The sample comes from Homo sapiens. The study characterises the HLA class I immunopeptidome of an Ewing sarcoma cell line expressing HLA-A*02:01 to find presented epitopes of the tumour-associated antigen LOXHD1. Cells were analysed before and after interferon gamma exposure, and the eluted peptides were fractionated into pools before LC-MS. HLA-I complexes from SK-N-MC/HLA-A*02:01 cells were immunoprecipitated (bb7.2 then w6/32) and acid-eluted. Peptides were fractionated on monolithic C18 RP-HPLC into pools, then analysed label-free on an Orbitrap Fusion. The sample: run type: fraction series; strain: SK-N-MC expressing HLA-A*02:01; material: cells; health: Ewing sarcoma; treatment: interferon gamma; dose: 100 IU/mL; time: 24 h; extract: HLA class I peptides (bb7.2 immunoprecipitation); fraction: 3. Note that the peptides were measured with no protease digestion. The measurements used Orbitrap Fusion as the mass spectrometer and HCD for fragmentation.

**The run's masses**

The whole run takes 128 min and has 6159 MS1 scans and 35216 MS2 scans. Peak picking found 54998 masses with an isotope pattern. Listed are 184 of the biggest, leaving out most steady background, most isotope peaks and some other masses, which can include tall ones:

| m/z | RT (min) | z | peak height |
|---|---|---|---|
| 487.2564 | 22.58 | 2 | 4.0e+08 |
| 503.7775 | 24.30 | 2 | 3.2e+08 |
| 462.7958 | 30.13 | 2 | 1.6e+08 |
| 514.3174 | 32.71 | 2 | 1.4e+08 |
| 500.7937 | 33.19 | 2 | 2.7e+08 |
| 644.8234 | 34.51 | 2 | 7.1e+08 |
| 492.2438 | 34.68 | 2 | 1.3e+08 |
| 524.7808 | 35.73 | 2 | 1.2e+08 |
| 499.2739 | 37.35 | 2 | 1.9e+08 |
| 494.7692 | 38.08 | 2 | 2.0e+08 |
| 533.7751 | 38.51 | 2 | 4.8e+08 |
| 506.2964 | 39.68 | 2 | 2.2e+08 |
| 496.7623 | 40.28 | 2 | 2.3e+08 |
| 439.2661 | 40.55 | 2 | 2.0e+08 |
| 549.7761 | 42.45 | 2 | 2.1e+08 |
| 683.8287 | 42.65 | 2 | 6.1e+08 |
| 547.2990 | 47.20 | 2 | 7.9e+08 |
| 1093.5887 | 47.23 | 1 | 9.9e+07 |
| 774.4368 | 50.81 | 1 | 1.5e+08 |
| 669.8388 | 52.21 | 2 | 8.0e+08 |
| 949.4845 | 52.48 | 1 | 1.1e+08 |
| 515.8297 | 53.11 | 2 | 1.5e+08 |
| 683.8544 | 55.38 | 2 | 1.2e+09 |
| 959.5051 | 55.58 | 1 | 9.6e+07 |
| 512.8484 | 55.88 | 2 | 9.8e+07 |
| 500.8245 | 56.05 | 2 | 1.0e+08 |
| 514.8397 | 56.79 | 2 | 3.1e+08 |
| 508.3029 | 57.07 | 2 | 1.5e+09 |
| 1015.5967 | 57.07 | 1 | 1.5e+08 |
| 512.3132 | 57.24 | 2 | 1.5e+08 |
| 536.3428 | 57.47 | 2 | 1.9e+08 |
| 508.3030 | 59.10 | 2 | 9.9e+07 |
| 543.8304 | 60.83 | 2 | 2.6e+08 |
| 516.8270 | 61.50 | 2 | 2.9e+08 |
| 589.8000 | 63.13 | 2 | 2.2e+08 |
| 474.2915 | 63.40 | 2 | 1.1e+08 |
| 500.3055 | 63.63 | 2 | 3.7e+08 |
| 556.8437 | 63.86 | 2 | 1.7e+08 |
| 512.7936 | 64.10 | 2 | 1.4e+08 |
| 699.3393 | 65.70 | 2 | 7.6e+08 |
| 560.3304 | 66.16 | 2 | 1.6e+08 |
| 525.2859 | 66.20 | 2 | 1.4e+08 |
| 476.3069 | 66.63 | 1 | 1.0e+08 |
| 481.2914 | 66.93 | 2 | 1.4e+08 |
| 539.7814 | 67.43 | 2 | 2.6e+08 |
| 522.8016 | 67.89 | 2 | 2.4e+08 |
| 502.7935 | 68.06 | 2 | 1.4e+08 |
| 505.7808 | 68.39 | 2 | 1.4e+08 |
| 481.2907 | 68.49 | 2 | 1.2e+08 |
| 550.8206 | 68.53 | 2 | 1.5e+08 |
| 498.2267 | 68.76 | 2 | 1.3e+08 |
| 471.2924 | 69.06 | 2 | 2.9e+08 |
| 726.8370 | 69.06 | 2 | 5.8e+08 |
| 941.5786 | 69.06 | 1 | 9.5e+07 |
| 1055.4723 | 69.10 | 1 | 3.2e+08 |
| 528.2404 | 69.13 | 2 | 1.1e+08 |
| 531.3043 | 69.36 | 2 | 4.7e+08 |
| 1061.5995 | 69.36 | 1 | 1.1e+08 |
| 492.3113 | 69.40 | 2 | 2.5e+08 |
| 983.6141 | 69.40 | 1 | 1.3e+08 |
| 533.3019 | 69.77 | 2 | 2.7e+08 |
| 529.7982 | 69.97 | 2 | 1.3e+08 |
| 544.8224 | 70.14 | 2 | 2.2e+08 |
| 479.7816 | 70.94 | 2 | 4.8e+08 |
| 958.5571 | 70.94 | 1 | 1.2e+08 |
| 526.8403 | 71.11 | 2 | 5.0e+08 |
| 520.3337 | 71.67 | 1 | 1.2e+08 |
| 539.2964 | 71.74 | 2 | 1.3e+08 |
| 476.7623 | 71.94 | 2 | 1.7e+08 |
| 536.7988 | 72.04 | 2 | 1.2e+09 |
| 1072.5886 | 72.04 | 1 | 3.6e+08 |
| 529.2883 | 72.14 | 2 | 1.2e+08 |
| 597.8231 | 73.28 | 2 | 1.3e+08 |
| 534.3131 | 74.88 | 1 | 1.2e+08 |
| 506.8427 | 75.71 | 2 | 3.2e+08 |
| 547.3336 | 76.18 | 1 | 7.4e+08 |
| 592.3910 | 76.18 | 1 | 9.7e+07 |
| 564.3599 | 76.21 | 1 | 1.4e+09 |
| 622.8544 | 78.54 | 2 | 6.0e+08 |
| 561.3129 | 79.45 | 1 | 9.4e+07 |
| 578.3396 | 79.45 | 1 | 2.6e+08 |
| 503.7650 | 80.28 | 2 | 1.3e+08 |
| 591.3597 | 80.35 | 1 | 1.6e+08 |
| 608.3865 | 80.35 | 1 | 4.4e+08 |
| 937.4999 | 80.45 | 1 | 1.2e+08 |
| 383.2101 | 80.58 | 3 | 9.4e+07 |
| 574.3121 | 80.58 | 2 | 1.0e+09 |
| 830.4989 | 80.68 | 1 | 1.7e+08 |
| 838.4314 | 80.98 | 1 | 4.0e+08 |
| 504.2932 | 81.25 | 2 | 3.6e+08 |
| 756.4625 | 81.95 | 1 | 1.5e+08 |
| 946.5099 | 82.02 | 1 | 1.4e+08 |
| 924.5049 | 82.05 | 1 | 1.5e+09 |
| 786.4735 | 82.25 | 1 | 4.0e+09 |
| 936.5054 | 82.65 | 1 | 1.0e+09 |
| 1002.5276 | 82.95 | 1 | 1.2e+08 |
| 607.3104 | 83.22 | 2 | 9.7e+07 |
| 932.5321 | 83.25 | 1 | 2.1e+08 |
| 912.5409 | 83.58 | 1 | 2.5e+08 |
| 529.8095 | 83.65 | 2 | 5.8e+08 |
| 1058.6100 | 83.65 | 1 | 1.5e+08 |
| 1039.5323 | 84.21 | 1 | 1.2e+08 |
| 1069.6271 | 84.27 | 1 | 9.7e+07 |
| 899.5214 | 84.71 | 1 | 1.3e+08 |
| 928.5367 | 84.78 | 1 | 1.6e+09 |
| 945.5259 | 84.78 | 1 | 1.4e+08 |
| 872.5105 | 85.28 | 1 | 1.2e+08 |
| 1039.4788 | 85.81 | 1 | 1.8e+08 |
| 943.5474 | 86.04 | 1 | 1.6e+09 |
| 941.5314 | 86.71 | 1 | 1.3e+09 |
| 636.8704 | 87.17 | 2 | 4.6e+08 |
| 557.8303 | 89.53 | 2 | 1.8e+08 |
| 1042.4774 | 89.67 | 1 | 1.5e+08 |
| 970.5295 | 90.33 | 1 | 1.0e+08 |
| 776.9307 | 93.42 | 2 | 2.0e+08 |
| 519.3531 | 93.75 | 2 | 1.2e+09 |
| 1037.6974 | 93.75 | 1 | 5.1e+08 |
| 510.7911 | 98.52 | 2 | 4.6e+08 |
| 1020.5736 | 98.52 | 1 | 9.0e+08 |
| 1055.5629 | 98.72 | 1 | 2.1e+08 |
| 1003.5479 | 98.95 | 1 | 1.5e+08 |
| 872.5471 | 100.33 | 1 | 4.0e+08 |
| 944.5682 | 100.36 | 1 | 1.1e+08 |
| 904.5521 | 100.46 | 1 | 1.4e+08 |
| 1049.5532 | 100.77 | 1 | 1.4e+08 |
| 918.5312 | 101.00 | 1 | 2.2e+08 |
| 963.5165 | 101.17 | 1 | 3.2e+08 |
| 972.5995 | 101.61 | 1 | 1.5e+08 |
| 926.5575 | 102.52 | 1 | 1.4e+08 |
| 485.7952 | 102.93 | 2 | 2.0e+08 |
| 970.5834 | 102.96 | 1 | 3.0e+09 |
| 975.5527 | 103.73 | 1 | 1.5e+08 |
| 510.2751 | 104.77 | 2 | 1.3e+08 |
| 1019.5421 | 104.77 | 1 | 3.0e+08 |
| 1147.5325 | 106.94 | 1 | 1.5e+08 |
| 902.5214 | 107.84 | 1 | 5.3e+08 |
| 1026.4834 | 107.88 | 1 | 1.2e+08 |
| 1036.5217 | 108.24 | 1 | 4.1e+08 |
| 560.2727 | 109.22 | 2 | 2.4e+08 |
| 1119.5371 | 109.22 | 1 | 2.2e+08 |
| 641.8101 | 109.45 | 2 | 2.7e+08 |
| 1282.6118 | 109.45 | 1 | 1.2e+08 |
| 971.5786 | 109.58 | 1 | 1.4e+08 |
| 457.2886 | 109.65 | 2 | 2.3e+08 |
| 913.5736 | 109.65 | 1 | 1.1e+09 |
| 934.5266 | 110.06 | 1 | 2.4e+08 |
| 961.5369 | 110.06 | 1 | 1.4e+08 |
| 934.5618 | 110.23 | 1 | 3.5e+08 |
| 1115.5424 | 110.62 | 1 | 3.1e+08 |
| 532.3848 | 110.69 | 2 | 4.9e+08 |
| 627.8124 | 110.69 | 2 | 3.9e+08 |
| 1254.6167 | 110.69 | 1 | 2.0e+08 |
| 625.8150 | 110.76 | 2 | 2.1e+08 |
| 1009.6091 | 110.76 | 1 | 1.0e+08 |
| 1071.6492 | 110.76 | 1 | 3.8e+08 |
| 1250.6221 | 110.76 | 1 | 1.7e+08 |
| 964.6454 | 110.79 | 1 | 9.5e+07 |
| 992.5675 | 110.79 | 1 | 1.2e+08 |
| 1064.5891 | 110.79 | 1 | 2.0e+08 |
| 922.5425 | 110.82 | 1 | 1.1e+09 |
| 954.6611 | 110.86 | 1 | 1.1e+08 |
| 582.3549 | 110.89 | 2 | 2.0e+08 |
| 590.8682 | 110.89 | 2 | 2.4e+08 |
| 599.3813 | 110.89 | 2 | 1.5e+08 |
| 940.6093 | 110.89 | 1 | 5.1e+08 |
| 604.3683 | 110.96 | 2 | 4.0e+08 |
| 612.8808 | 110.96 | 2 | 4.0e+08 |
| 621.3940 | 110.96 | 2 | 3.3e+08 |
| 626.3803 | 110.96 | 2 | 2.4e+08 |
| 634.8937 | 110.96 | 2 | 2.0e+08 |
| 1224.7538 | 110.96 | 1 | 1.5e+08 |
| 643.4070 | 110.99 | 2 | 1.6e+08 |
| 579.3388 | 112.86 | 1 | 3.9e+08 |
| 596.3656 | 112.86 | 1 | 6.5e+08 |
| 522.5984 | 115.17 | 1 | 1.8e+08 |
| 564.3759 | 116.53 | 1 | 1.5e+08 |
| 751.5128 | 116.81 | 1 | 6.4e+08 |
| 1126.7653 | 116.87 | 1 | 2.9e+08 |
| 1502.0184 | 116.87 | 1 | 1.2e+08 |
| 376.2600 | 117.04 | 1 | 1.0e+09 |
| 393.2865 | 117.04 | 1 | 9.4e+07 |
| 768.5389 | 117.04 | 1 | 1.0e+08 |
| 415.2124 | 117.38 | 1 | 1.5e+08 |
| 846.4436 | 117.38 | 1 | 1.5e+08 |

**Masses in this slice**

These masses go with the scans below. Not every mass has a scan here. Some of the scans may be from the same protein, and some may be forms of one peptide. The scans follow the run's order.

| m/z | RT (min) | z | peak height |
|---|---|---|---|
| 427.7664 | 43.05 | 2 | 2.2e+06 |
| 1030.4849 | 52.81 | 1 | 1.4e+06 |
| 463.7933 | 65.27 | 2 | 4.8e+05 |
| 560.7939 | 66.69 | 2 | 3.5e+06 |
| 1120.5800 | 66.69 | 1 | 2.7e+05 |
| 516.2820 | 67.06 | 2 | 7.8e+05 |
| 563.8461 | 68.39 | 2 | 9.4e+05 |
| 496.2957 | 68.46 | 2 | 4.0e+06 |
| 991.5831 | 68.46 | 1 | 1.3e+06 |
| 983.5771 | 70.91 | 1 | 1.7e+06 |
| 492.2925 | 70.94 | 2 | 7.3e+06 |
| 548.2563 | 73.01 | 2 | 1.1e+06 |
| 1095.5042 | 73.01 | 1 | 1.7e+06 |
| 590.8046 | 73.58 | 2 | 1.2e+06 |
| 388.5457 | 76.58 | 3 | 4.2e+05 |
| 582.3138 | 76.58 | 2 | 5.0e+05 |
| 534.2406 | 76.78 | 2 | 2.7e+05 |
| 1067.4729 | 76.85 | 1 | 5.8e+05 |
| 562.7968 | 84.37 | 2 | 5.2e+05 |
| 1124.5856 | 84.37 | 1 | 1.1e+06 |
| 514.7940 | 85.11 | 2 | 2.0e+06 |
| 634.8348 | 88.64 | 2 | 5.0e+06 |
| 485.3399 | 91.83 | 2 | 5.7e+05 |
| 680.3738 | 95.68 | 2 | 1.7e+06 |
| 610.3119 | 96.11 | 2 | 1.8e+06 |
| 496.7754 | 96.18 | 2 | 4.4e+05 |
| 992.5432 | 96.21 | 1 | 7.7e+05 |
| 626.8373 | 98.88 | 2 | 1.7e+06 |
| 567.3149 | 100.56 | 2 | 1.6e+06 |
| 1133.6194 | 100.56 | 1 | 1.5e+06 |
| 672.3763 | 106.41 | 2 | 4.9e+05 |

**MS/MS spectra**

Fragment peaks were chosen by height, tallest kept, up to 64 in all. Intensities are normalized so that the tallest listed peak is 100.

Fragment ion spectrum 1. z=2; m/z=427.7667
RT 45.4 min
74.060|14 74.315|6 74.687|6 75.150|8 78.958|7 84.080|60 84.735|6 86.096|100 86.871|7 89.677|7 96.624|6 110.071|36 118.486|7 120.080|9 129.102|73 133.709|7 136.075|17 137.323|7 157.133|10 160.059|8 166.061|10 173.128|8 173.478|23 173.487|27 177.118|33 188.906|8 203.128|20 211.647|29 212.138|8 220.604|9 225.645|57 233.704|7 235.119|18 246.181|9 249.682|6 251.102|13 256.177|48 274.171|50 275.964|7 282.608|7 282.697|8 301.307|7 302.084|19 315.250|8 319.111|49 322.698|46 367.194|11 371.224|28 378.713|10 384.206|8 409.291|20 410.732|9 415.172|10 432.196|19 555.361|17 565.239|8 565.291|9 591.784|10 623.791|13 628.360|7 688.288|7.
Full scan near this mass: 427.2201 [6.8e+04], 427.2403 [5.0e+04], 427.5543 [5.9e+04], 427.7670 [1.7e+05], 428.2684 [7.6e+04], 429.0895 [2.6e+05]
Possible identities: unidentified

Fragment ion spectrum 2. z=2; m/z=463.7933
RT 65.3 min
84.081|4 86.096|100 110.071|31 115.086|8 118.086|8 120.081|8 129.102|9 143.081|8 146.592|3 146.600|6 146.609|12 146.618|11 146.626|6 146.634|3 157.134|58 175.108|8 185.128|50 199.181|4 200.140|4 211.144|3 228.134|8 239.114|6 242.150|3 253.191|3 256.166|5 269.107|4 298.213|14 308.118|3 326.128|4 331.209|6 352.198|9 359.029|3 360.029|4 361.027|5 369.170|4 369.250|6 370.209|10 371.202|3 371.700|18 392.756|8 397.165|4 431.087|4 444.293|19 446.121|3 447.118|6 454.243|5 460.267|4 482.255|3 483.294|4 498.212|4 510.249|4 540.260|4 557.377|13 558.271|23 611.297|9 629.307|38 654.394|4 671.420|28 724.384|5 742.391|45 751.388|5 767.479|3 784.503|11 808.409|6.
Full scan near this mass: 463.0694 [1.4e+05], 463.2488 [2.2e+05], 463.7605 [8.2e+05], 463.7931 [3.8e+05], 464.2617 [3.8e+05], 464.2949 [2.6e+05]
Possible identities:
  AALNLIRGV (99%)
Peak assignments: 86.10: imm L/I | 115.09: a2 | 118.09: y1 | 143.08: b2 | 175.11: y2 | 256.17: b3 | 331.21: y3 | 352.20: b4-H2O | 370.21: b4 | 392.76: y7²⁺ | 444.29: y4 | 483.29: b5 | 557.38: y5 | 654.39: y6-NH3 | 671.42: y6 | 767.48: y7-NH3 | 784.50: y7
Probably co-isolated: ALLAGMHTL, charge 2, m/z 463.76; its peaks: 185.13: b2 | 298.21: b3 | 369.25: b4 | 558.27: y5 | 629.31: y6 | 742.39: y7

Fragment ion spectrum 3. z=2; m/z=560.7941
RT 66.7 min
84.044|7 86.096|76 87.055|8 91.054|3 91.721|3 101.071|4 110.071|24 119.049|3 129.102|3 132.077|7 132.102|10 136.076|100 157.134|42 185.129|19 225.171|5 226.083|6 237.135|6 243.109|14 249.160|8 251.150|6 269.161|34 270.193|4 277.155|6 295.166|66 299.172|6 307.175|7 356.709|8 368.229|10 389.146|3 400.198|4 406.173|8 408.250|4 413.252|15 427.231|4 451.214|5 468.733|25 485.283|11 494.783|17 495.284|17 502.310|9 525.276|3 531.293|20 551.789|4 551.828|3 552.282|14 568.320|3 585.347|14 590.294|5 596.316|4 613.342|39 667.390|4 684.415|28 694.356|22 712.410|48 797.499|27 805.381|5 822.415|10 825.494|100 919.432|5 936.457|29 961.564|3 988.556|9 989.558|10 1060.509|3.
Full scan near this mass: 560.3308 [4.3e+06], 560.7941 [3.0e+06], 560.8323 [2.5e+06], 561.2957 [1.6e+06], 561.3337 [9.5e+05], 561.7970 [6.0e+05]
Possible identities:
  ALNQYYVHL (99%)
Peak assignments: 84.04: imm Q-NH3 | 86.10: imm L/I | 87.06: imm N | 101.07: imm Q | 110.07: imm H | 132.10: y1 | 136.08: imm Y | 157.13: a2 | 185.13: b2 | 237.14: int(VH) | 243.11: int(NQ) | 251.15: y2-H2O | 269.16: y2 | 299.17: b3 | 368.23: y3 | 400.20: int(YVH) | 406.17: int(NQY) | 427.23: b4 | 468.73: y7²⁺ | 525.28: y8²⁺ | 531.29: y4 | 551.79: p-H2O²⁺ | 552.28: p-NH3²⁺ | 590.29: b5 | 694.36: y5 | 805.38: y6-NH3 | 822.42: y6 | 919.43: y7-NH3 | 936.46: y7
Probably co-isolated: RITNQVIYL, charge 2, m/z 560.33; its peaks: 270.19: b2 | 295.17: y2 | 408.25: y3 | 485.28: b4 | 613.34: b5 | 712.41: b6 | 825.49: b7 | 988.56: b8

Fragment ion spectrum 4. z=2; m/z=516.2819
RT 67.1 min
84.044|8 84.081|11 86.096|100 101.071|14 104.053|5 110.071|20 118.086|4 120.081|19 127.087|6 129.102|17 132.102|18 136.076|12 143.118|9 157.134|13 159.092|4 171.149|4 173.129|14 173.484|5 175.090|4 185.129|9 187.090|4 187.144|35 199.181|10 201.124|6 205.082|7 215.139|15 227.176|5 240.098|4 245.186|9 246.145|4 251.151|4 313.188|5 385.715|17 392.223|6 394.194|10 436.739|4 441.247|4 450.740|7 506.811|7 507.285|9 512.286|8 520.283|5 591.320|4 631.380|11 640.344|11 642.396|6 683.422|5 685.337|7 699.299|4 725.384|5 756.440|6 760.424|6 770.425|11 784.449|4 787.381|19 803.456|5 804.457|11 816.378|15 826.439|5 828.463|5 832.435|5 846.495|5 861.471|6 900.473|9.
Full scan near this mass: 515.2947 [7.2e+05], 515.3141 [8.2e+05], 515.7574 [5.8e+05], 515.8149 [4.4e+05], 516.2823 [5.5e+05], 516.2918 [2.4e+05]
Possible identities:
  ALQQAQM(+15.99)LL (99%)
Peak assignments: 84.04: imm Q-NH3 | 86.10: imm L/I | 101.07: imm Q | 104.05: imm M | 132.10: y1 | 157.13: a2 | 185.13: b2 | 227.18: y2-H2O | 245.19: y2 | 313.19: b3 | 392.22: y3 | 441.25: b4 | 512.29: b5 | 520.28: y4 | 591.32: y5 | 640.34: b6 | 787.38: b7 | 900.47: b8

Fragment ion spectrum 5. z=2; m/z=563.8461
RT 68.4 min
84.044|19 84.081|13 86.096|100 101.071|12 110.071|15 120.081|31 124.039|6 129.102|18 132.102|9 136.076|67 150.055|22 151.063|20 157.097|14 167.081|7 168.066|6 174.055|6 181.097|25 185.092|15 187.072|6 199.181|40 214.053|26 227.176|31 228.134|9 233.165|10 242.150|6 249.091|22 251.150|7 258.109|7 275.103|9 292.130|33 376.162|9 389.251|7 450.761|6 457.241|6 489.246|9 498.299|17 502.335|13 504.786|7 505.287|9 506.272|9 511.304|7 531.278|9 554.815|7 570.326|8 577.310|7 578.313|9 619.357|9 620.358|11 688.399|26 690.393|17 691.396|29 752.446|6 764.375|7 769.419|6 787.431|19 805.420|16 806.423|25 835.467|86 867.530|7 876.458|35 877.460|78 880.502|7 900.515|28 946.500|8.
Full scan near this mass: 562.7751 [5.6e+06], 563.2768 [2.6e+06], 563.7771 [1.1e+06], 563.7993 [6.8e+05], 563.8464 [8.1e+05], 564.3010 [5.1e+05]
Possible identities:
  LLINDKVAQL (90%)
Peak assignments: 84.04: imm Q-NH3 | 84.08: imm K-NH3 | 86.10: imm L/I | 101.07: imm Q | 132.10: y1 | 199.18: a2 | 227.18: b2 | 242.15: y2-H2O | 450.76: y8²⁺ | 457.24: int(NDKV) | 498.30: b9²⁺ | 769.42: y7-H2O | 787.43: y7 | 867.53: b8 | 900.52: y8
Probably co-isolated: YQFGEIRTI, charge 2, m/z 563.80; its peaks: 292.13: b2 | 389.25: y3 | 502.34: y4 | 688.40: y6 | 835.47: y7

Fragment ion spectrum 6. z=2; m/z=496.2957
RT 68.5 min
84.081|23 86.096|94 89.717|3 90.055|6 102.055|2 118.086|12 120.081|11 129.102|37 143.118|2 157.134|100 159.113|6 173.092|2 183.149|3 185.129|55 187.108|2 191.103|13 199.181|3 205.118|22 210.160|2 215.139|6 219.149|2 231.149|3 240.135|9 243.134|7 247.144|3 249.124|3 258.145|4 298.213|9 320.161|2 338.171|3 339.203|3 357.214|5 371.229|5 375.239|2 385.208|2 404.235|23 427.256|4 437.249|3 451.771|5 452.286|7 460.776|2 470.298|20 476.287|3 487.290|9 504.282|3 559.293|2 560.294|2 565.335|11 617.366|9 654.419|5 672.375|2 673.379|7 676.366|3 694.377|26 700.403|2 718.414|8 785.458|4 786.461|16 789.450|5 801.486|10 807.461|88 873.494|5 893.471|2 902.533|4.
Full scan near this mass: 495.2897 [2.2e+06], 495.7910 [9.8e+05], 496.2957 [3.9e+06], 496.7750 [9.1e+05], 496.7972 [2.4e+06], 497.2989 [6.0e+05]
Possible identities:
  AILEKVFTA (99%)
Peak assignments: 84.08: imm K-NH3 | 86.10: imm L/I | 90.06: y1 | 102.06: imm E | 120.08: imm F | 157.13: a2 | 173.09: y2-H2O | 185.13: b2 | 191.10: y2 | 215.14: int(LE-CO) | 219.15: int(VF-CO) | 240.14: int(EK-H2O) | 243.13: int(LE) | 247.14: int(VF) | 249.12: int(FT) | 258.15: int(EK) | 298.21: b3 | 320.16: y3-H2O | 338.17: y3 | 339.20: int(EKV-H2O) | 357.21: int(EKV) | 371.23: int(LEK) | 375.24: int(KVF) | 404.24: y7²⁺ | 427.26: b4 | 451.77: b8²⁺ | 460.78: y8²⁺ | 470.30: int(LEKV) | 476.29: int(KVFT) | 487.29: p-H2O²⁺ | 504.28: int(EKVF) | 565.34: y5 | 654.42: b6 | 676.37: y6-H2O | 694.38: y6 | 789.45: y7-H2O | 801.49: b7 | 807.46: y7 | 902.53: b8

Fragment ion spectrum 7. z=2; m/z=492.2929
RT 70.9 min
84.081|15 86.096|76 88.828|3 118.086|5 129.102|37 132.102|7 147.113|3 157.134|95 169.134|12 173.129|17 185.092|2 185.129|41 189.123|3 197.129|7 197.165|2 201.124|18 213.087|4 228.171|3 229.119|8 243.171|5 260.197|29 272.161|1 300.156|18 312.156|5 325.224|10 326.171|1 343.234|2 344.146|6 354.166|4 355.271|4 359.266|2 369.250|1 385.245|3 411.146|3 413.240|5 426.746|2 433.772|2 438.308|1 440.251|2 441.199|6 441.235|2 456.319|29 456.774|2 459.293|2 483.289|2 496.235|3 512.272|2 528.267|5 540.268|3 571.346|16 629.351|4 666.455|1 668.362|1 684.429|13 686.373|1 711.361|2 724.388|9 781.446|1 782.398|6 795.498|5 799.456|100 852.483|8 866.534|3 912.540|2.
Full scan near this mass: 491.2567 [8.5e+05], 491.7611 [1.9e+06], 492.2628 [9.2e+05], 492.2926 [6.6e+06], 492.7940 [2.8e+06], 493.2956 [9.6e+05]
Possible identities:
  AIDIDPVKI (99%)
Peak assignments: 84.08: imm K-NH3 | 86.10: imm L/I | 132.10: y1 | 157.13: a2 | 169.13: int(PV-CO) | 185.09: int(DP-CO) | 185.13: b2 | 197.13: int(PV) | 201.12: int(ID-CO) | 213.09: int(DP) | 228.17: int(VK) | 229.12: int(ID) | 243.17: y2-NH3 | 260.20: y2 | 272.16: a3 | 300.16: b3 | 312.16: int(DPV) | 325.22: int(PVK) | 326.17: int(IDP) | 344.15: int(DID) | 359.27: y3 | 385.25: a4 | 413.24: b4 | 426.75: b8²⁺ | 438.31: y4-H2O | 440.25: int(DPVK) | 441.20: int(DIDP) | 456.32: y4 | 456.77: y8²⁺ | 483.29: p-H2O²⁺ | 528.27: b5 | 571.35: y5 | 684.43: y6 | 724.39: b7 | 781.45: y7-H2O | 799.46: y7 | 852.48: b8 | 912.54: y8
Probably co-isolated: KILPTLEAV, charge 2, m/z 492.31; its peaks: 118.09: y1 | 189.12: y2 | 355.27: b3 | 629.35: y6 | 666.46: b6 | 795.50: b7 | 866.53: b8

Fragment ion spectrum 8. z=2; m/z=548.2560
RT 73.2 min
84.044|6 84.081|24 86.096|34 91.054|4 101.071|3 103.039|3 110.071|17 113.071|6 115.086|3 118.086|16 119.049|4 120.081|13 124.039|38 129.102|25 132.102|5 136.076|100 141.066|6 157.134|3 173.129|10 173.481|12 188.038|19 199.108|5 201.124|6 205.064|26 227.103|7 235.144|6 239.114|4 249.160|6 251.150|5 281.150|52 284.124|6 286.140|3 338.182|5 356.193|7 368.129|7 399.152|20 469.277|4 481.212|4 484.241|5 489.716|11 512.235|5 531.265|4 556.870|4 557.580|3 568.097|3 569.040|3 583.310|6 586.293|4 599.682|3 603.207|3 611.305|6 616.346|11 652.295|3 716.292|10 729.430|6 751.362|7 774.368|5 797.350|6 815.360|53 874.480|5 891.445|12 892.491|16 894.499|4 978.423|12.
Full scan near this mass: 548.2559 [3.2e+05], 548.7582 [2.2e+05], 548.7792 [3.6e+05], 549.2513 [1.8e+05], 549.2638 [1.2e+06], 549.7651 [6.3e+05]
Possible identities:
  GM(+15.99)PEGDLVYV (99%)
Peak assignments: 84.04: imm E-H2O | 86.10: imm L/I | 118.09: y1 | 136.08: imm Y | 141.07: b2-CH4SO | 199.11: int(PE-CO) | 205.06: b2 | 227.10: int(PE) | 281.15: y2 | 284.12: int(PEG) | 286.14: int(GDL) | 399.15: int(PEGD) | 512.24: int(PEGDL) | 603.21: b6 | 611.31: int(PEGDLV) | 652.30: b7-CH4SO | 716.29: b7 | 751.36: b8-CH4SO | 797.35: b8-H2O | 815.36: b8 | 891.45: y8 | 978.42: b9

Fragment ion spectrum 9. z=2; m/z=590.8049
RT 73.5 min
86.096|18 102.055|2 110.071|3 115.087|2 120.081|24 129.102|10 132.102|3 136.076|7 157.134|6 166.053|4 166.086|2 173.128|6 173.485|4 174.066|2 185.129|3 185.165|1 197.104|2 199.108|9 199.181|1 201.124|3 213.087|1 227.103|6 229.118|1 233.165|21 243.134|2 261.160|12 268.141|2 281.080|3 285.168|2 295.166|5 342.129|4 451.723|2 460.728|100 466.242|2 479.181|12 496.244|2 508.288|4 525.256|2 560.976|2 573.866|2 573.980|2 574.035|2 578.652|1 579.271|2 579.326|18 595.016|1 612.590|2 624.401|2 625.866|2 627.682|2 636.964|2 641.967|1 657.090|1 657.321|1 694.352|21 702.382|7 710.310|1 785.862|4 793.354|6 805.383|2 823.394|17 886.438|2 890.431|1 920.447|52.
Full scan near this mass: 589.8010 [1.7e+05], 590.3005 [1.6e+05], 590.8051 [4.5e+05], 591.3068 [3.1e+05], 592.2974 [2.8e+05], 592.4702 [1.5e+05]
Possible identities:
  FLPEDAGRYL (99%)
Peak assignments: 86.10: imm L/I | 102.06: imm E | 120.08: imm F | 132.10: y1 | 136.08: imm Y | 199.11: int(PE-CO) | 227.10: int(PE) | 233.17: a2 | 261.16: b2 | 285.17: int(AGR) | 295.17: y2 | 342.13: int(PED) | 451.72: y8-H2O²⁺ | 460.73: y8²⁺ | 508.29: y4 | 525.26: b9²⁺ | 579.33: y5 | 694.35: y6 | 805.38: y7-H2O | 823.39: y7 | 886.44: b8 | 920.45: y8

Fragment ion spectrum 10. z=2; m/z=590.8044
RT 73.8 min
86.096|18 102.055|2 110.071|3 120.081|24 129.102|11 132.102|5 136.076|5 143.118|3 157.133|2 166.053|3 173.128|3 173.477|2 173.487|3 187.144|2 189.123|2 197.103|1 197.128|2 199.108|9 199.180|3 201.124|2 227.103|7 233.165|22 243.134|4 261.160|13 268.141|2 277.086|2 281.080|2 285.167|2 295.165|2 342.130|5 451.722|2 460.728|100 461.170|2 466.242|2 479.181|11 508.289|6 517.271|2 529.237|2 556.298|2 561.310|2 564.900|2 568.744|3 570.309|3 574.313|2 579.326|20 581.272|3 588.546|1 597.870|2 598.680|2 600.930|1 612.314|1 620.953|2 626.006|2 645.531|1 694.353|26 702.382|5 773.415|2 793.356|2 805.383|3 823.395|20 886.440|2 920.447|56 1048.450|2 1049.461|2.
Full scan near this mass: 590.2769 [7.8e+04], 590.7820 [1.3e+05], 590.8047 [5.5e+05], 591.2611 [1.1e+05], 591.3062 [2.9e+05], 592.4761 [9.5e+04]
The same precursor as scan 9 and at about the same time. The peaks in common include scan 9's y1, y2, y4, y5, y6, y7, y8 and y8²⁺.
Possible identities:
  FLPEDAGRYL (99%)
Peak assignments: 86.10: imm L/I | 102.06: imm E | 120.08: imm F | 132.10: y1 | 136.08: imm Y | 199.11: int(PE-CO) | 227.10: int(PE) | 233.17: a2 | 261.16: b2 | 285.17: int(AGR) | 295.17: y2 | 342.13: int(PED) | 451.72: y8-H2O²⁺ | 460.73: y8²⁺ | 508.29: y4 | 517.27: y9²⁺ | 579.33: y5 | 694.35: y6 | 805.38: y7-H2O | 823.40: y7 | 886.44: b8 | 920.45: y8

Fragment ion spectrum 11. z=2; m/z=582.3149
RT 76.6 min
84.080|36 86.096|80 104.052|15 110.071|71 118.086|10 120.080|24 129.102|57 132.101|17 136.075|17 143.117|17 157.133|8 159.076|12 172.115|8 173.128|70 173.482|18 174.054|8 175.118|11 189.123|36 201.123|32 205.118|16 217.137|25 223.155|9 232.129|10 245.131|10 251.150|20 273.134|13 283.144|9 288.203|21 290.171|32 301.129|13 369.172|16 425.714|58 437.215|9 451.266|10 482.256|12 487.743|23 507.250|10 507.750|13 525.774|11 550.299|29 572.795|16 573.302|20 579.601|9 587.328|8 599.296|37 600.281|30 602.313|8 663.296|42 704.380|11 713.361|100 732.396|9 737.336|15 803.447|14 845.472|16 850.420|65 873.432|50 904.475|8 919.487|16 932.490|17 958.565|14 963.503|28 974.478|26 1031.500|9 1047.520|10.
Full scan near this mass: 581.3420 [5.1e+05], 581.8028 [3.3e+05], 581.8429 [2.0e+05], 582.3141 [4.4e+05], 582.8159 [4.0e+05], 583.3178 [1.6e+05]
Possible identities:
  SLLHYFDRL (99%)
Peak assignments: 86.10: imm L/I | 110.07: imm H | 120.08: imm F | 132.10: y1 | 136.08: imm Y | 173.13: a2 | 201.12: b2 | 223.16: int(LH-CO) | 251.15: int(LH) | 273.13: int(HY-CO) | 288.20: y2 | 301.13: int(HY) | 425.71: y6²⁺ | 451.27: b4 | 482.26: y7²⁺ | 550.30: y4 | 713.36: y5 | 850.42: y6 | 963.50: y7

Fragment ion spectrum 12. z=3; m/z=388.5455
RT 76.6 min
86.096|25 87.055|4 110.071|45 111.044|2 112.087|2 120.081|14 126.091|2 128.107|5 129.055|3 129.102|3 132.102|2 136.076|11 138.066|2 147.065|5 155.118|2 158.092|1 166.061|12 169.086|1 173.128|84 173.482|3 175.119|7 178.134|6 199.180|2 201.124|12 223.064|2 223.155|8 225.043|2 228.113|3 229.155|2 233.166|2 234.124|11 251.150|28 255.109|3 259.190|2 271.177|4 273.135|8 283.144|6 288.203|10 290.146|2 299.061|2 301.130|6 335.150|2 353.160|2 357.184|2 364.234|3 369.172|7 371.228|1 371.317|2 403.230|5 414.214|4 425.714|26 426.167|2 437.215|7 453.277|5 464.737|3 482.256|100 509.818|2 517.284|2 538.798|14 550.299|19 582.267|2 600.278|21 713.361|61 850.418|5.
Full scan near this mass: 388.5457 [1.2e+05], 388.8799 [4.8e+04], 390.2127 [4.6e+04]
Same neutral mass as scan 11, at another charge and at about the same time. Recurring here: that scan's b2, y1, y2, y4, y5, y6, y6²⁺ and y7²⁺.
Possible identities:
  SLLHYFDRL (99%)
Peak assignments: 86.10: imm L/I | 110.07: imm H | 112.09: imm R-NH3 | 120.08: imm F | 132.10: y1 | 136.08: imm Y | 173.13: a2 | 201.12: b2 | 223.16: int(LH-CO) | 251.15: int(LH) | 271.18: y2-NH3 | 273.14: int(HY-CO) | 288.20: y2 | 301.13: int(HY) | 357.18: y5²⁺ | 364.23: int(LLH) | 403.23: y3 | 414.21: int(LHY) | 425.71: y6²⁺ | 426.17: int(YFD) | 482.26: y7²⁺ | 538.80: y8²⁺ | 550.30: y4 | 582.27: int(YFDR) | 713.36: y5 | 850.42: y6

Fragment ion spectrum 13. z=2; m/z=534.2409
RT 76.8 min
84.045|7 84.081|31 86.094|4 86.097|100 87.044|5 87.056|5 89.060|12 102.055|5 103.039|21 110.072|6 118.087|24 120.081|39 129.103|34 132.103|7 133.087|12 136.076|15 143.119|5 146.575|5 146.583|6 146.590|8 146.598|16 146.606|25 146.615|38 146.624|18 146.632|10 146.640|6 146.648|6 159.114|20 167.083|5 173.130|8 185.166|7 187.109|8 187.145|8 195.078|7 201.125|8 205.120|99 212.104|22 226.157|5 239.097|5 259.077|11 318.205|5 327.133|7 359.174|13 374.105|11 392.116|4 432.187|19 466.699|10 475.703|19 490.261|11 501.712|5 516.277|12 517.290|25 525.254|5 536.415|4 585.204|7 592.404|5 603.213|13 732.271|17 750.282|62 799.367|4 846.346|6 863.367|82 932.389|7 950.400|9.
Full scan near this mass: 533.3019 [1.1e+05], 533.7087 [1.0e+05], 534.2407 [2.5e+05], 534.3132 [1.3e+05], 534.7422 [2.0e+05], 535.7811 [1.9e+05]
Possible identities:
  EM(+15.99)DPNFISV (99%)
Peak assignments: 84.05: imm E-H2O | 86.10: imm L/I | 87.06: imm N | 102.06: a1 | 118.09: y1 | 120.08: imm F | 173.13: int(IS-CO) | 187.11: y2-H2O | 201.13: int(IS) | 205.12: y2 | 212.10: int(PN) | 259.08: b2-H2O | 318.21: y3 | 327.13: int(DPN) | 359.17: int(PNF) | 374.11: b3-H2O | 392.12: b3 | 585.20: b5-H2O | 603.21: b5 | 732.27: b6-H2O | 750.28: b6 | 799.37: b7-CH4SO | 846.35: b7-NH3 | 863.37: b7 | 932.39: b8-H2O | 950.40: b8

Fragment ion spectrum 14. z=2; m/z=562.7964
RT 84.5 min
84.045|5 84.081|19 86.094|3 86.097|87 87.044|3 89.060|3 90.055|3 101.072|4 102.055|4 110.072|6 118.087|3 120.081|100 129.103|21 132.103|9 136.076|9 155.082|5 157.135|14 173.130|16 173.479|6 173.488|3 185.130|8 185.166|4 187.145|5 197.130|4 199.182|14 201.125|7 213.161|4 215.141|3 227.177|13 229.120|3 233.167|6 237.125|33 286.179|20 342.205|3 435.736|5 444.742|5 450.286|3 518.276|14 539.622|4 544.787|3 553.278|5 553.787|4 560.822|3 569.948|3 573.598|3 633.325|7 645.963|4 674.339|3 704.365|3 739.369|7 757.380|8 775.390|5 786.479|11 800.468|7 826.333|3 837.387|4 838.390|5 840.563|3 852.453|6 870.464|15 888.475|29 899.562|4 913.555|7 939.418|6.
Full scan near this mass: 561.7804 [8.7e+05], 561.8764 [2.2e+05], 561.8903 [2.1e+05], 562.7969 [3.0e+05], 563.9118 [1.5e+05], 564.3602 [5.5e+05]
Possible identities:
  ILDSTGSTLFA (99%)
Peak assignments: 86.10: imm L/I | 90.06: y1 | 120.08: imm F | 187.15: int(TL-CO) | 197.13: int(TL-H2O) | 199.18: a2 | 201.13: int(LD-CO) | 215.14: int(TL) | 227.18: b2 | 229.12: int(LD) | 237.13: y2 | 342.21: b3 | 674.34: b7 | 757.38: b8-H2O | 775.39: b8 | 870.46: b9-H2O | 888.48: b9

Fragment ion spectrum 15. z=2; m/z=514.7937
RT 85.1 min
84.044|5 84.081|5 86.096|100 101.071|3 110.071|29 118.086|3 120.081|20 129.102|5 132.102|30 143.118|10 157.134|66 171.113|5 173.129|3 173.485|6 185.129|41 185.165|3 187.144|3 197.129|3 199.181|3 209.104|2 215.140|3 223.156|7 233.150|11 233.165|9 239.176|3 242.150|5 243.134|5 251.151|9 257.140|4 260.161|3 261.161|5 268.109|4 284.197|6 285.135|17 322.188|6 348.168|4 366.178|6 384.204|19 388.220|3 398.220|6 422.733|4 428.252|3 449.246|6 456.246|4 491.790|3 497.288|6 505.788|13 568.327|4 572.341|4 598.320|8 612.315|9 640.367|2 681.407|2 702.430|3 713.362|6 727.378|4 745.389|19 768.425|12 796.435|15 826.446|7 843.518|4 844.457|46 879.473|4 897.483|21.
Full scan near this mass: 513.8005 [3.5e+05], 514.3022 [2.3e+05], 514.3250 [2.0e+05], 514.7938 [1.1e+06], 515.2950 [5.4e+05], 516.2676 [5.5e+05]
Possible identities:
  ALVFHLDTL (99%)
Peak assignments: 86.10: imm L/I | 110.07: imm H | 120.08: imm F | 132.10: y1 | 157.13: a2 | 185.13: b2 | 215.14: y2-H2O | 223.16: int(HL-CO) | 233.15: y2 | 251.15: int(HL) | 257.14: int(FH-CO) | 284.20: b3 | 285.14: int(FH) | 366.18: int(HLD) | 384.20: int(VFH) | 398.22: int(FHL) | 422.73: y7²⁺ | 449.25: b8²⁺ | 497.29: int(LVFH) | 505.79: p-H2O²⁺ | 568.33: b5 | 598.32: y5 | 681.41: b6 | 727.38: y6-H2O | 745.39: y6 | 796.44: b7 | 826.45: y7-H2O | 844.46: y7 | 879.47: b8-H2O | 897.48: b8

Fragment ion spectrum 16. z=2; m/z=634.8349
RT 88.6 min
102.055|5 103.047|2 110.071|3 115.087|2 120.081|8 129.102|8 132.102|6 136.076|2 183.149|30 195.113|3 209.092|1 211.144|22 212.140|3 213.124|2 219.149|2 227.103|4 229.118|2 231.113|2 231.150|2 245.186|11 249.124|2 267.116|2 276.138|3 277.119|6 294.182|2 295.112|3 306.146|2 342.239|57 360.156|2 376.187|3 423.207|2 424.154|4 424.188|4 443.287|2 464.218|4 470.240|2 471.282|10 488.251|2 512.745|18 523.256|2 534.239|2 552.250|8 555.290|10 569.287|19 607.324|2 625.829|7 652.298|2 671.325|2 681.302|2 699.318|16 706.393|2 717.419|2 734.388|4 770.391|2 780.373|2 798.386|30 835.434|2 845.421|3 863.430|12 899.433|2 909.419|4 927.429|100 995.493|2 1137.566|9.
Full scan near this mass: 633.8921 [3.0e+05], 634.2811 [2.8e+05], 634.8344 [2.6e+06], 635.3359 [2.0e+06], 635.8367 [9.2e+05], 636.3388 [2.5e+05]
Possible identities:
  KM(+15.99)FEFVEPLL (99%)
Peak assignments: 102.06: imm E | 120.08: imm F | 132.10: y1 | 183.15: int(PL-CO) | 209.09: int(EP-H2O) | 211.14: int(PL) | 212.14: b2-CH4SO | 227.10: int(EP) | 229.12: int(VE) | 245.19: y2 | 249.12: int(FE-CO) | 267.12: int(M(+15.99)F-CO) | 276.14: b2 | 277.12: int(FE) | 295.11: int(M(+15.99)F) | 342.24: y3 | 376.19: int(EFV) | 423.21: b3 | 424.15: int(M(+15.99)FE) | 424.19: int(FEF) | 464.22: b7²⁺ | 471.28: y4 | 488.25: b4-CH4SO | 512.75: b8²⁺ | 523.26: int(FEFV) | 534.24: b4-H2O | 552.25: b4 | 569.29: b9²⁺ | 625.83: p-H2O²⁺ | 671.33: a5 | 681.30: b5-H2O | 699.32: b5 | 717.42: y6 | 734.39: b6-CH4SO | 770.39: a6 | 780.37: b6-H2O | 798.39: b6 | 863.43: b7-CH4SO | 899.43: a7 | 909.42: b7-H2O | 927.43: b7 | 1137.57: b9

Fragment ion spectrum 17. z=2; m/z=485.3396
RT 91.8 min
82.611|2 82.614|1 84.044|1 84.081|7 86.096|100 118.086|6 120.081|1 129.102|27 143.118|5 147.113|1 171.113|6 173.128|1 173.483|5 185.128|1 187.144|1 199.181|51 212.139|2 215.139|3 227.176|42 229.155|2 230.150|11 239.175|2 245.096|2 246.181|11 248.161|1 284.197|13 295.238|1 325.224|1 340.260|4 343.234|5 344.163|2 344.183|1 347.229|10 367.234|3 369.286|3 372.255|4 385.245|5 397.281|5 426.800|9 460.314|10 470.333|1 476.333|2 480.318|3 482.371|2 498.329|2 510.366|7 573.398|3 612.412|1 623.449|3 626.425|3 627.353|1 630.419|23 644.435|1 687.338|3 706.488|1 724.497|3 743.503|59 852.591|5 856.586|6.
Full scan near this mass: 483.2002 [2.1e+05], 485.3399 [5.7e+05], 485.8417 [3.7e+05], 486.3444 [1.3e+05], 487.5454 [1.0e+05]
Possible identities:
  LLIGLLKSL (99%)
Peak assignments: 84.08: imm K-NH3 | 86.10: imm L/I | 143.12: int(IG-CO) | 171.11: int(IG) | 199.18: a2 | 227.18: b2 | 284.20: int(LIG) | 340.26: b3 | 347.23: y3 | 369.29: a4 | 372.26: y7²⁺ | 397.28: b4 | 460.31: y4 | 476.33: p-H2O²⁺ | 482.37: a5 | 510.37: b5 | 573.40: y5 | 612.41: y6-H2O | 623.45: b6 | 630.42: y6 | 743.50: y7 | 856.59: y8

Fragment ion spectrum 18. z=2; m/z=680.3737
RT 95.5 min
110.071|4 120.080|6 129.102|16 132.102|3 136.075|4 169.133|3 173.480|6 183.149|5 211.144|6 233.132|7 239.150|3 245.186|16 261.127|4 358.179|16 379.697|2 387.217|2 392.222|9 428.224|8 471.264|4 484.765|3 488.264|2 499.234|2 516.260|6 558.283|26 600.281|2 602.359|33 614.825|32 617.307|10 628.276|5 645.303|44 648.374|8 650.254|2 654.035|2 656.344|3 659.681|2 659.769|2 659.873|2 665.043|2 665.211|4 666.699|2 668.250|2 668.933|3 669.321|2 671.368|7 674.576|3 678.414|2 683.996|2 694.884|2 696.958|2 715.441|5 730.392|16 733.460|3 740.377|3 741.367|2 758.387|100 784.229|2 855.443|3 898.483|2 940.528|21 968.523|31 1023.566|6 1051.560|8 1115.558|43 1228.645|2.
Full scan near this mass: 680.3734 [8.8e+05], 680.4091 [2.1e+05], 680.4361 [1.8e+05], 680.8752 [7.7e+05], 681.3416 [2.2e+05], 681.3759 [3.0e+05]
Possible identities:
  RVMEELPLM(+15.99)LL (99%)
Peak assignments: 132.10: y1 | 183.15: int(LP-CO) | 211.14: int(LP) | 233.13: int(LM(+15.99)-CO) | 239.15: b2-NH3 | 245.19: y2 | 261.13: int(LM(+15.99)) | 358.18: int(PLM(+15.99)) | 379.70: b6²⁺ | 387.22: b3 | 392.22: y3 | 428.22: b7²⁺ | 471.26: int(LPLM(+15.99)) | 484.77: b8²⁺ | 488.26: a4 | 499.23: b4-NH3 | 516.26: b4 | 558.28: b9²⁺ | 602.36: y5 | 614.83: b10²⁺ | 617.31: a5 | 628.28: b5-NH3 | 645.30: b5 | 648.37: p-CH4SO²⁺ | 671.37: p-H2O²⁺ | 715.44: y6 | 730.39: a6 | 740.38: b6-H2O | 741.37: b6-NH3 | 758.39: b6 | 855.44: b7 | 940.53: a8 | 968.52: b8 | 1051.56: b9-CH4SO | 1115.56: b9 | 1228.65: b10

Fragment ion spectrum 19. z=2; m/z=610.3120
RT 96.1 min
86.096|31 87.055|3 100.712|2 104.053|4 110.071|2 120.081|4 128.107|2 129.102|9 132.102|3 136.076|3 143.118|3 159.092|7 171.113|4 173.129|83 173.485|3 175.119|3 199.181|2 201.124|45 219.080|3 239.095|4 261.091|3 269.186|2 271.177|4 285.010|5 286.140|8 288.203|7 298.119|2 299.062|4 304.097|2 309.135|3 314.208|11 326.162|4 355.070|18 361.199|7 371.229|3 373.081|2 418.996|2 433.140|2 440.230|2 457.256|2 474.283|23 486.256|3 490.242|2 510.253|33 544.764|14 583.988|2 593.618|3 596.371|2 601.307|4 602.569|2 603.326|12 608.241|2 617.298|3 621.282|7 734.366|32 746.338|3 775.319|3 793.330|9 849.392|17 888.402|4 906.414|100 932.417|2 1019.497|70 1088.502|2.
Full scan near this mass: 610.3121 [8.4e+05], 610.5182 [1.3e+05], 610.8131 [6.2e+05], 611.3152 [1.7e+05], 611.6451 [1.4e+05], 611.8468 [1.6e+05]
Possible identities:
  SLLGDMEWRL (99%)
Peak assignments: 86.10: imm L/I | 104.05: imm M | 132.10: y1 | 143.12: int(LG-CO) | 159.09: imm W | 171.11: int(LG) | 173.13: a2 | 201.12: b2 | 261.09: int(ME) | 271.18: y2-NH3 | 286.14: int(LGD) | 288.20: y2 | 304.10: int(GDM) | 314.21: b3 | 371.23: b4 | 433.14: int(GDME) | 457.26: y3-NH3 | 474.28: y3 | 486.26: b5 | 510.25: y8²⁺ | 544.76: b9²⁺ | 601.31: p-H2O²⁺ | 603.33: y4 | 617.30: b6 | 734.37: y5 | 746.34: b7 | 849.39: y6 | 888.40: y7-H2O | 906.41: y7 | 932.42: b8 | 1019.50: y8

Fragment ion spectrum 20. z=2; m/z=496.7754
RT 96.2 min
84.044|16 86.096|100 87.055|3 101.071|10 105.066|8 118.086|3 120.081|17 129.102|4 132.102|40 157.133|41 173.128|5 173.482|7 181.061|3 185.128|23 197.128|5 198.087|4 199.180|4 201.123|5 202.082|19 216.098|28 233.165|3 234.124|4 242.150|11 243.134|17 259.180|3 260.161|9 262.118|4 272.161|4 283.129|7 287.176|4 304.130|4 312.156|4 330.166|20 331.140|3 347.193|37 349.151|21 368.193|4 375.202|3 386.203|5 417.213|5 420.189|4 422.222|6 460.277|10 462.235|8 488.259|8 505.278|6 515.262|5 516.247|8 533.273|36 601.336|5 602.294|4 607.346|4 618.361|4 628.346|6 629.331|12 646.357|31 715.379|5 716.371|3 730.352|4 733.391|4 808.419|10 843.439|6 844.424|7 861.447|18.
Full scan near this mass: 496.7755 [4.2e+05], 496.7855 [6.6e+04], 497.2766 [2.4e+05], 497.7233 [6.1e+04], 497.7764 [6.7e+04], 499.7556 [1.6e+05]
Possible identities:
  ALSNFISQL (99%)
Peak assignments: 84.04: imm Q-NH3 | 86.10: imm L/I | 87.06: imm N | 101.07: imm Q | 120.08: imm F | 132.10: y1 | 157.13: a2 | 173.13: int(LS-CO) | 185.13: b2 | 198.09: int(SQ-H2O) | 201.12: int(LS) | 202.08: int(SN) | 216.10: int(SQ) | 234.12: int(NF-CO) | 242.15: y2-H2O | 243.13: y2-NH3 | 260.16: y2 | 262.12: int(NF) | 272.16: b3 | 330.17: y3-NH3 | 331.14: int(SNF-H2O) | 347.19: y3 | 349.15: int(SNF) | 368.19: b4-H2O | 375.20: int(NFI) | 386.20: b4 | 460.28: y4 | 462.24: int(LSNF) | 488.26: p-NH3²⁺ | 505.28: a5 | 515.26: b5-H2O | 516.25: b5-NH3 | 533.27: b5 | 607.35: y5 | 618.36: a6 | 628.35: b6-H2O | 629.33: b6-NH3 | 646.36: b6 | 715.38: b7-H2O | 733.39: b7 | 808.42: y7 | 843.44: b8-H2O | 844.42: b8-NH3 | 861.45: b8

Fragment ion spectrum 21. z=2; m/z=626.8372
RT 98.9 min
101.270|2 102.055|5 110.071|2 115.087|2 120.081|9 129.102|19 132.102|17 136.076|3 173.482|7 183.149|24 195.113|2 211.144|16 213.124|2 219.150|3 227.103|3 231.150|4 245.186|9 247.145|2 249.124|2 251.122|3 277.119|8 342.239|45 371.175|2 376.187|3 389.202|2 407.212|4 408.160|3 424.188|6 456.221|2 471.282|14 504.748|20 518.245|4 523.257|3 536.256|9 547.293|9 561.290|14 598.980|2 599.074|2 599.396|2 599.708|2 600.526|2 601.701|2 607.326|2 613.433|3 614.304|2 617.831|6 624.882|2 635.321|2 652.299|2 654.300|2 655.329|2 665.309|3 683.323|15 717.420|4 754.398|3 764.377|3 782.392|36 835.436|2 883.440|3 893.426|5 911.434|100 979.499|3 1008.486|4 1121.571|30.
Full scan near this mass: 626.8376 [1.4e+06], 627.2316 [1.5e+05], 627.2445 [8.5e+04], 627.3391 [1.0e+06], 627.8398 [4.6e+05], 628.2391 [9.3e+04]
Compared with scan 16, the neutral mass is about 16.00 Da lighter. Shared peaks include scan 16's y1, y2, y3, y4 and y6. Moved by the same mass: scan 16's b3 to 407.21, b4 to 536.26, b5 to 683.32, b6 to 782.39, b7 to 911.43.
Possible identities:
  KMFEFVEPLL (99%)
Peak assignments: 102.06: imm E | 120.08: imm F | 132.10: y1 | 183.15: int(PL-CO) | 211.14: int(PL) | 219.15: int(FV-CO) | 227.10: int(EP) | 245.19: y2 | 247.15: int(FV) | 249.12: int(FE-CO) | 277.12: int(FE) | 342.24: y3 | 376.19: int(EFV) | 389.20: b3-H2O | 407.21: b3 | 408.16: int(MFE) | 424.19: int(FEF) | 456.22: b7²⁺ | 471.28: y4 | 504.75: b8²⁺ | 518.25: b4-H2O | 523.26: int(FEFV) | 536.26: b4 | 561.29: b9²⁺ | 617.83: p-H2O²⁺ | 655.33: a5 | 665.31: b5-H2O | 683.32: b5 | 717.42: y6 | 754.40: a6 | 764.38: b6-H2O | 782.39: b6 | 883.44: a7 | 893.43: b7-H2O | 911.43: b7 | 1008.49: b8 | 1121.57: b9

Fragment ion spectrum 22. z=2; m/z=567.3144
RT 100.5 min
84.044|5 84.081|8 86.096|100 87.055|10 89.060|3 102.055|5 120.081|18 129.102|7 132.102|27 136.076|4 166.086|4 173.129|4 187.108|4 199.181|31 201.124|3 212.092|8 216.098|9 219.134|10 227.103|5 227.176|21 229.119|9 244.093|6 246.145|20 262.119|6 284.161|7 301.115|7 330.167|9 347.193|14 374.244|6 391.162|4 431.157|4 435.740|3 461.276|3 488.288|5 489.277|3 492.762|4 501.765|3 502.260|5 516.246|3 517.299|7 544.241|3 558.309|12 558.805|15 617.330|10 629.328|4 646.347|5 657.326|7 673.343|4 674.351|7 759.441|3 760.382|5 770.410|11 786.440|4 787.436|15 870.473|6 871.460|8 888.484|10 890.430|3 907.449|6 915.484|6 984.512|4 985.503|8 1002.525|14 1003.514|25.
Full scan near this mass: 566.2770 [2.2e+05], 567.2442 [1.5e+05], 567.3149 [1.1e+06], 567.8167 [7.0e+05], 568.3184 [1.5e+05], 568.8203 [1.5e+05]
Possible identities:
  LLFNEGLTNL (99%)
Peak assignments: 84.04: imm E-H2O | 86.10: imm L/I | 87.06: imm N | 102.06: imm E | 120.08: imm F | 132.10: y1 | 199.18: a2 | 216.10: int(TN) | 227.18: b2 | 229.12: y2-NH3 | 244.09: int(NE) | 246.15: y2 | 262.12: int(FN) | 301.12: int(NEG) | 330.17: y3-NH3 | 347.19: y3 | 374.24: b3 | 391.16: int(FNE) | 488.29: b4 | 517.30: y5 | 558.31: p-H2O²⁺ | 558.81: p-NH3²⁺ | 617.33: b5 | 646.35: y6 | 657.33: b6-NH3 | 674.35: b6 | 759.44: a7 | 760.38: y7 | 770.41: b7-NH3 | 787.44: b7 | 870.47: b8-H2O | 871.46: b8-NH3 | 888.48: b8 | 890.43: y8-NH3 | 907.45: y8 | 984.51: b9-H2O | 985.50: b9-NH3 | 1002.53: b9 | 1003.51: y9-NH3

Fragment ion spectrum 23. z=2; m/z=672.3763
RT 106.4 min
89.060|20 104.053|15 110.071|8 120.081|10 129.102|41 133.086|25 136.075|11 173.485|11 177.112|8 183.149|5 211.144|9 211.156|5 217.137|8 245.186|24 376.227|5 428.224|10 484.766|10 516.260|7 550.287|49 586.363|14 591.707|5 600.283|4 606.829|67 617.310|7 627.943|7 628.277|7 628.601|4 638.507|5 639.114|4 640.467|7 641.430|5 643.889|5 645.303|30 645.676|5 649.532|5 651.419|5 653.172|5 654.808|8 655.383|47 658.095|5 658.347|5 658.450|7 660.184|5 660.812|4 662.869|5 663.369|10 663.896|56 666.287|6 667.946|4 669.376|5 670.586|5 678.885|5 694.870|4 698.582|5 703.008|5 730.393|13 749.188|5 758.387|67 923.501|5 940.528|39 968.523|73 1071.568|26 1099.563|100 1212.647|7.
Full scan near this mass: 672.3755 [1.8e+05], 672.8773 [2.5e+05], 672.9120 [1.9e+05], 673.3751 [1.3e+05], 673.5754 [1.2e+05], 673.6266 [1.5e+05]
Compared with scan 18, the neutral mass is about 15.99 Da lighter. The peaks in common include that scan's b4, b5, b6, b7²⁺, b8, b8²⁺ and y2. Moved by the same mass, divided by the ion's charge: scan 18's b9 to 1099.56, b9²⁺ to 550.29, b10 to 1212.65, b10²⁺ to 606.83, y3 to 376.23.
Possible identities:
  RVMEELPLMLL (99%)
Peak assignments: 104.05: imm M | 183.15: int(LP-CO) | 211.14: int(LP) | 245.19: y2 | 376.23: y3 | 428.22: b7²⁺ | 484.77: b8²⁺ | 516.26: b4 | 550.29: b9²⁺ | 586.36: y5 | 606.83: b10²⁺ | 617.31: a5 | 628.28: b5-NH3 | 645.30: b5 | 663.37: p-H2O²⁺ | 730.39: a6 | 758.39: b6 | 940.53: a8 | 968.52: b8 | 1071.57: a9 | 1099.56: b9 | 1212.65: b10

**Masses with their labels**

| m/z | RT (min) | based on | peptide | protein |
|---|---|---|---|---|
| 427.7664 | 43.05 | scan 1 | not assigned | - |
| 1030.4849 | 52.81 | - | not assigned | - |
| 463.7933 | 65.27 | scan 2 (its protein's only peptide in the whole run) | AALNLIRGV | SEC22C (rests on one peptide) |
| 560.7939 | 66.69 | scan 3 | ALNQYYVHL | RNF213 |
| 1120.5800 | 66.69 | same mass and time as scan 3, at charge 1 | ALNQYYVHL | RNF213 |
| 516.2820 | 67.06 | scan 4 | ALQQAQM(+15.99)LL | ANAPC5 |
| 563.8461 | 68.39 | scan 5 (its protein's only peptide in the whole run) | LLINDKVAQL | NPTX2 (or a close relative) (rests on one peptide) |
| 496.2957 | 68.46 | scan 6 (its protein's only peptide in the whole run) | AILEKVFTA | CERS6 (rests on one peptide) |
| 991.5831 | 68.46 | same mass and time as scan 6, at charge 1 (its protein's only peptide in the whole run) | AILEKVFTA | CERS6 (rests on one peptide) |
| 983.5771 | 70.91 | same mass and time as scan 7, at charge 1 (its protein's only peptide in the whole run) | AIDIDPVKI | TGS1 (rests on one peptide) |
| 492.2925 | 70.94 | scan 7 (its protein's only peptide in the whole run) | AIDIDPVKI | TGS1 (rests on one peptide) |
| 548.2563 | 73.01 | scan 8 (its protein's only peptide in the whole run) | GM(+15.99)PEGDLVYV | NAALAD2 (or a close relative) (rests on one peptide) |
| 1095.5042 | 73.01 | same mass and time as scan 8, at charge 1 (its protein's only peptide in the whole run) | GM(+15.99)PEGDLVYV | NAALAD2 (or a close relative) (rests on one peptide) |
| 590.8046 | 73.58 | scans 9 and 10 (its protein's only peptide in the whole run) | FLPEDAGRYL | FGFR4 (rests on one peptide) |
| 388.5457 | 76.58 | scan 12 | SLLHYFDRL | ANAPC5 |
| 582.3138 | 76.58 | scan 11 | SLLHYFDRL | ANAPC5 |
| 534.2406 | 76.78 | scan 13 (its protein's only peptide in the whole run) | EM(+15.99)DPNFISV | RAB3GAP2 (rests on one peptide) |
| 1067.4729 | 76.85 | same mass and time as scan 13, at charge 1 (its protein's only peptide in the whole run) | EM(+15.99)DPNFISV | RAB3GAP2 (rests on one peptide) |
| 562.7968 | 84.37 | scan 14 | ILDSTGSTLFA | DTL |
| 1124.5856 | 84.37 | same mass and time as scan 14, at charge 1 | ILDSTGSTLFA | DTL |
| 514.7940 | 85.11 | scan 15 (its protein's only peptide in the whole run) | ALVFHLDTL | MFSD3 (rests on one peptide) |
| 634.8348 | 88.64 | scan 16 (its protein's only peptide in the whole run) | KM(+15.99)FEFVEPLL | ARHGAP26 (rests on one peptide) |
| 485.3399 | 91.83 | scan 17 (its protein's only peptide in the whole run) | LLIGLLKSL | VPS50 (rests on one peptide) |
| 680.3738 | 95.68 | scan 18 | RVMEELPLM(+15.99)LL | RNF213 |
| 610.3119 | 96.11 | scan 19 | SLLGDMEWRL | RNF213 |
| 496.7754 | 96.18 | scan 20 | ALSNFISQL | TASOR |
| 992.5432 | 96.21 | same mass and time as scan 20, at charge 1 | ALSNFISQL | TASOR |
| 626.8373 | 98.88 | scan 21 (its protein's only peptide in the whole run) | KMFEFVEPLL | ARHGAP26 (rests on one peptide) |
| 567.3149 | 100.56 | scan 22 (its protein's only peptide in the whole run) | LLFNEGLTNL | TMEM17 (rests on one peptide) |
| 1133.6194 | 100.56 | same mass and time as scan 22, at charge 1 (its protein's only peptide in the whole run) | LLFNEGLTNL | TMEM17 (rests on one peptide) |
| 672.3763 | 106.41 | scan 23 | RVMEELPLMLL | RNF213 |

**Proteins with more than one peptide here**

- Scans 3, 18, 19 and 23: 3 peptides of E3 ubiquitin-protein ligase RNF213 (RNF213, Q63HN8). These scans cover residues 956-965, 1759-1769 and 3115-3123 of its 5207 residues.
- Scans 4, 11 and 12: 2 peptides of Anaphase-promoting complex subunit 5 (ANAPC5, Q9UJX4). These scans cover residues 273-281 and 438-446 of its 755 residues.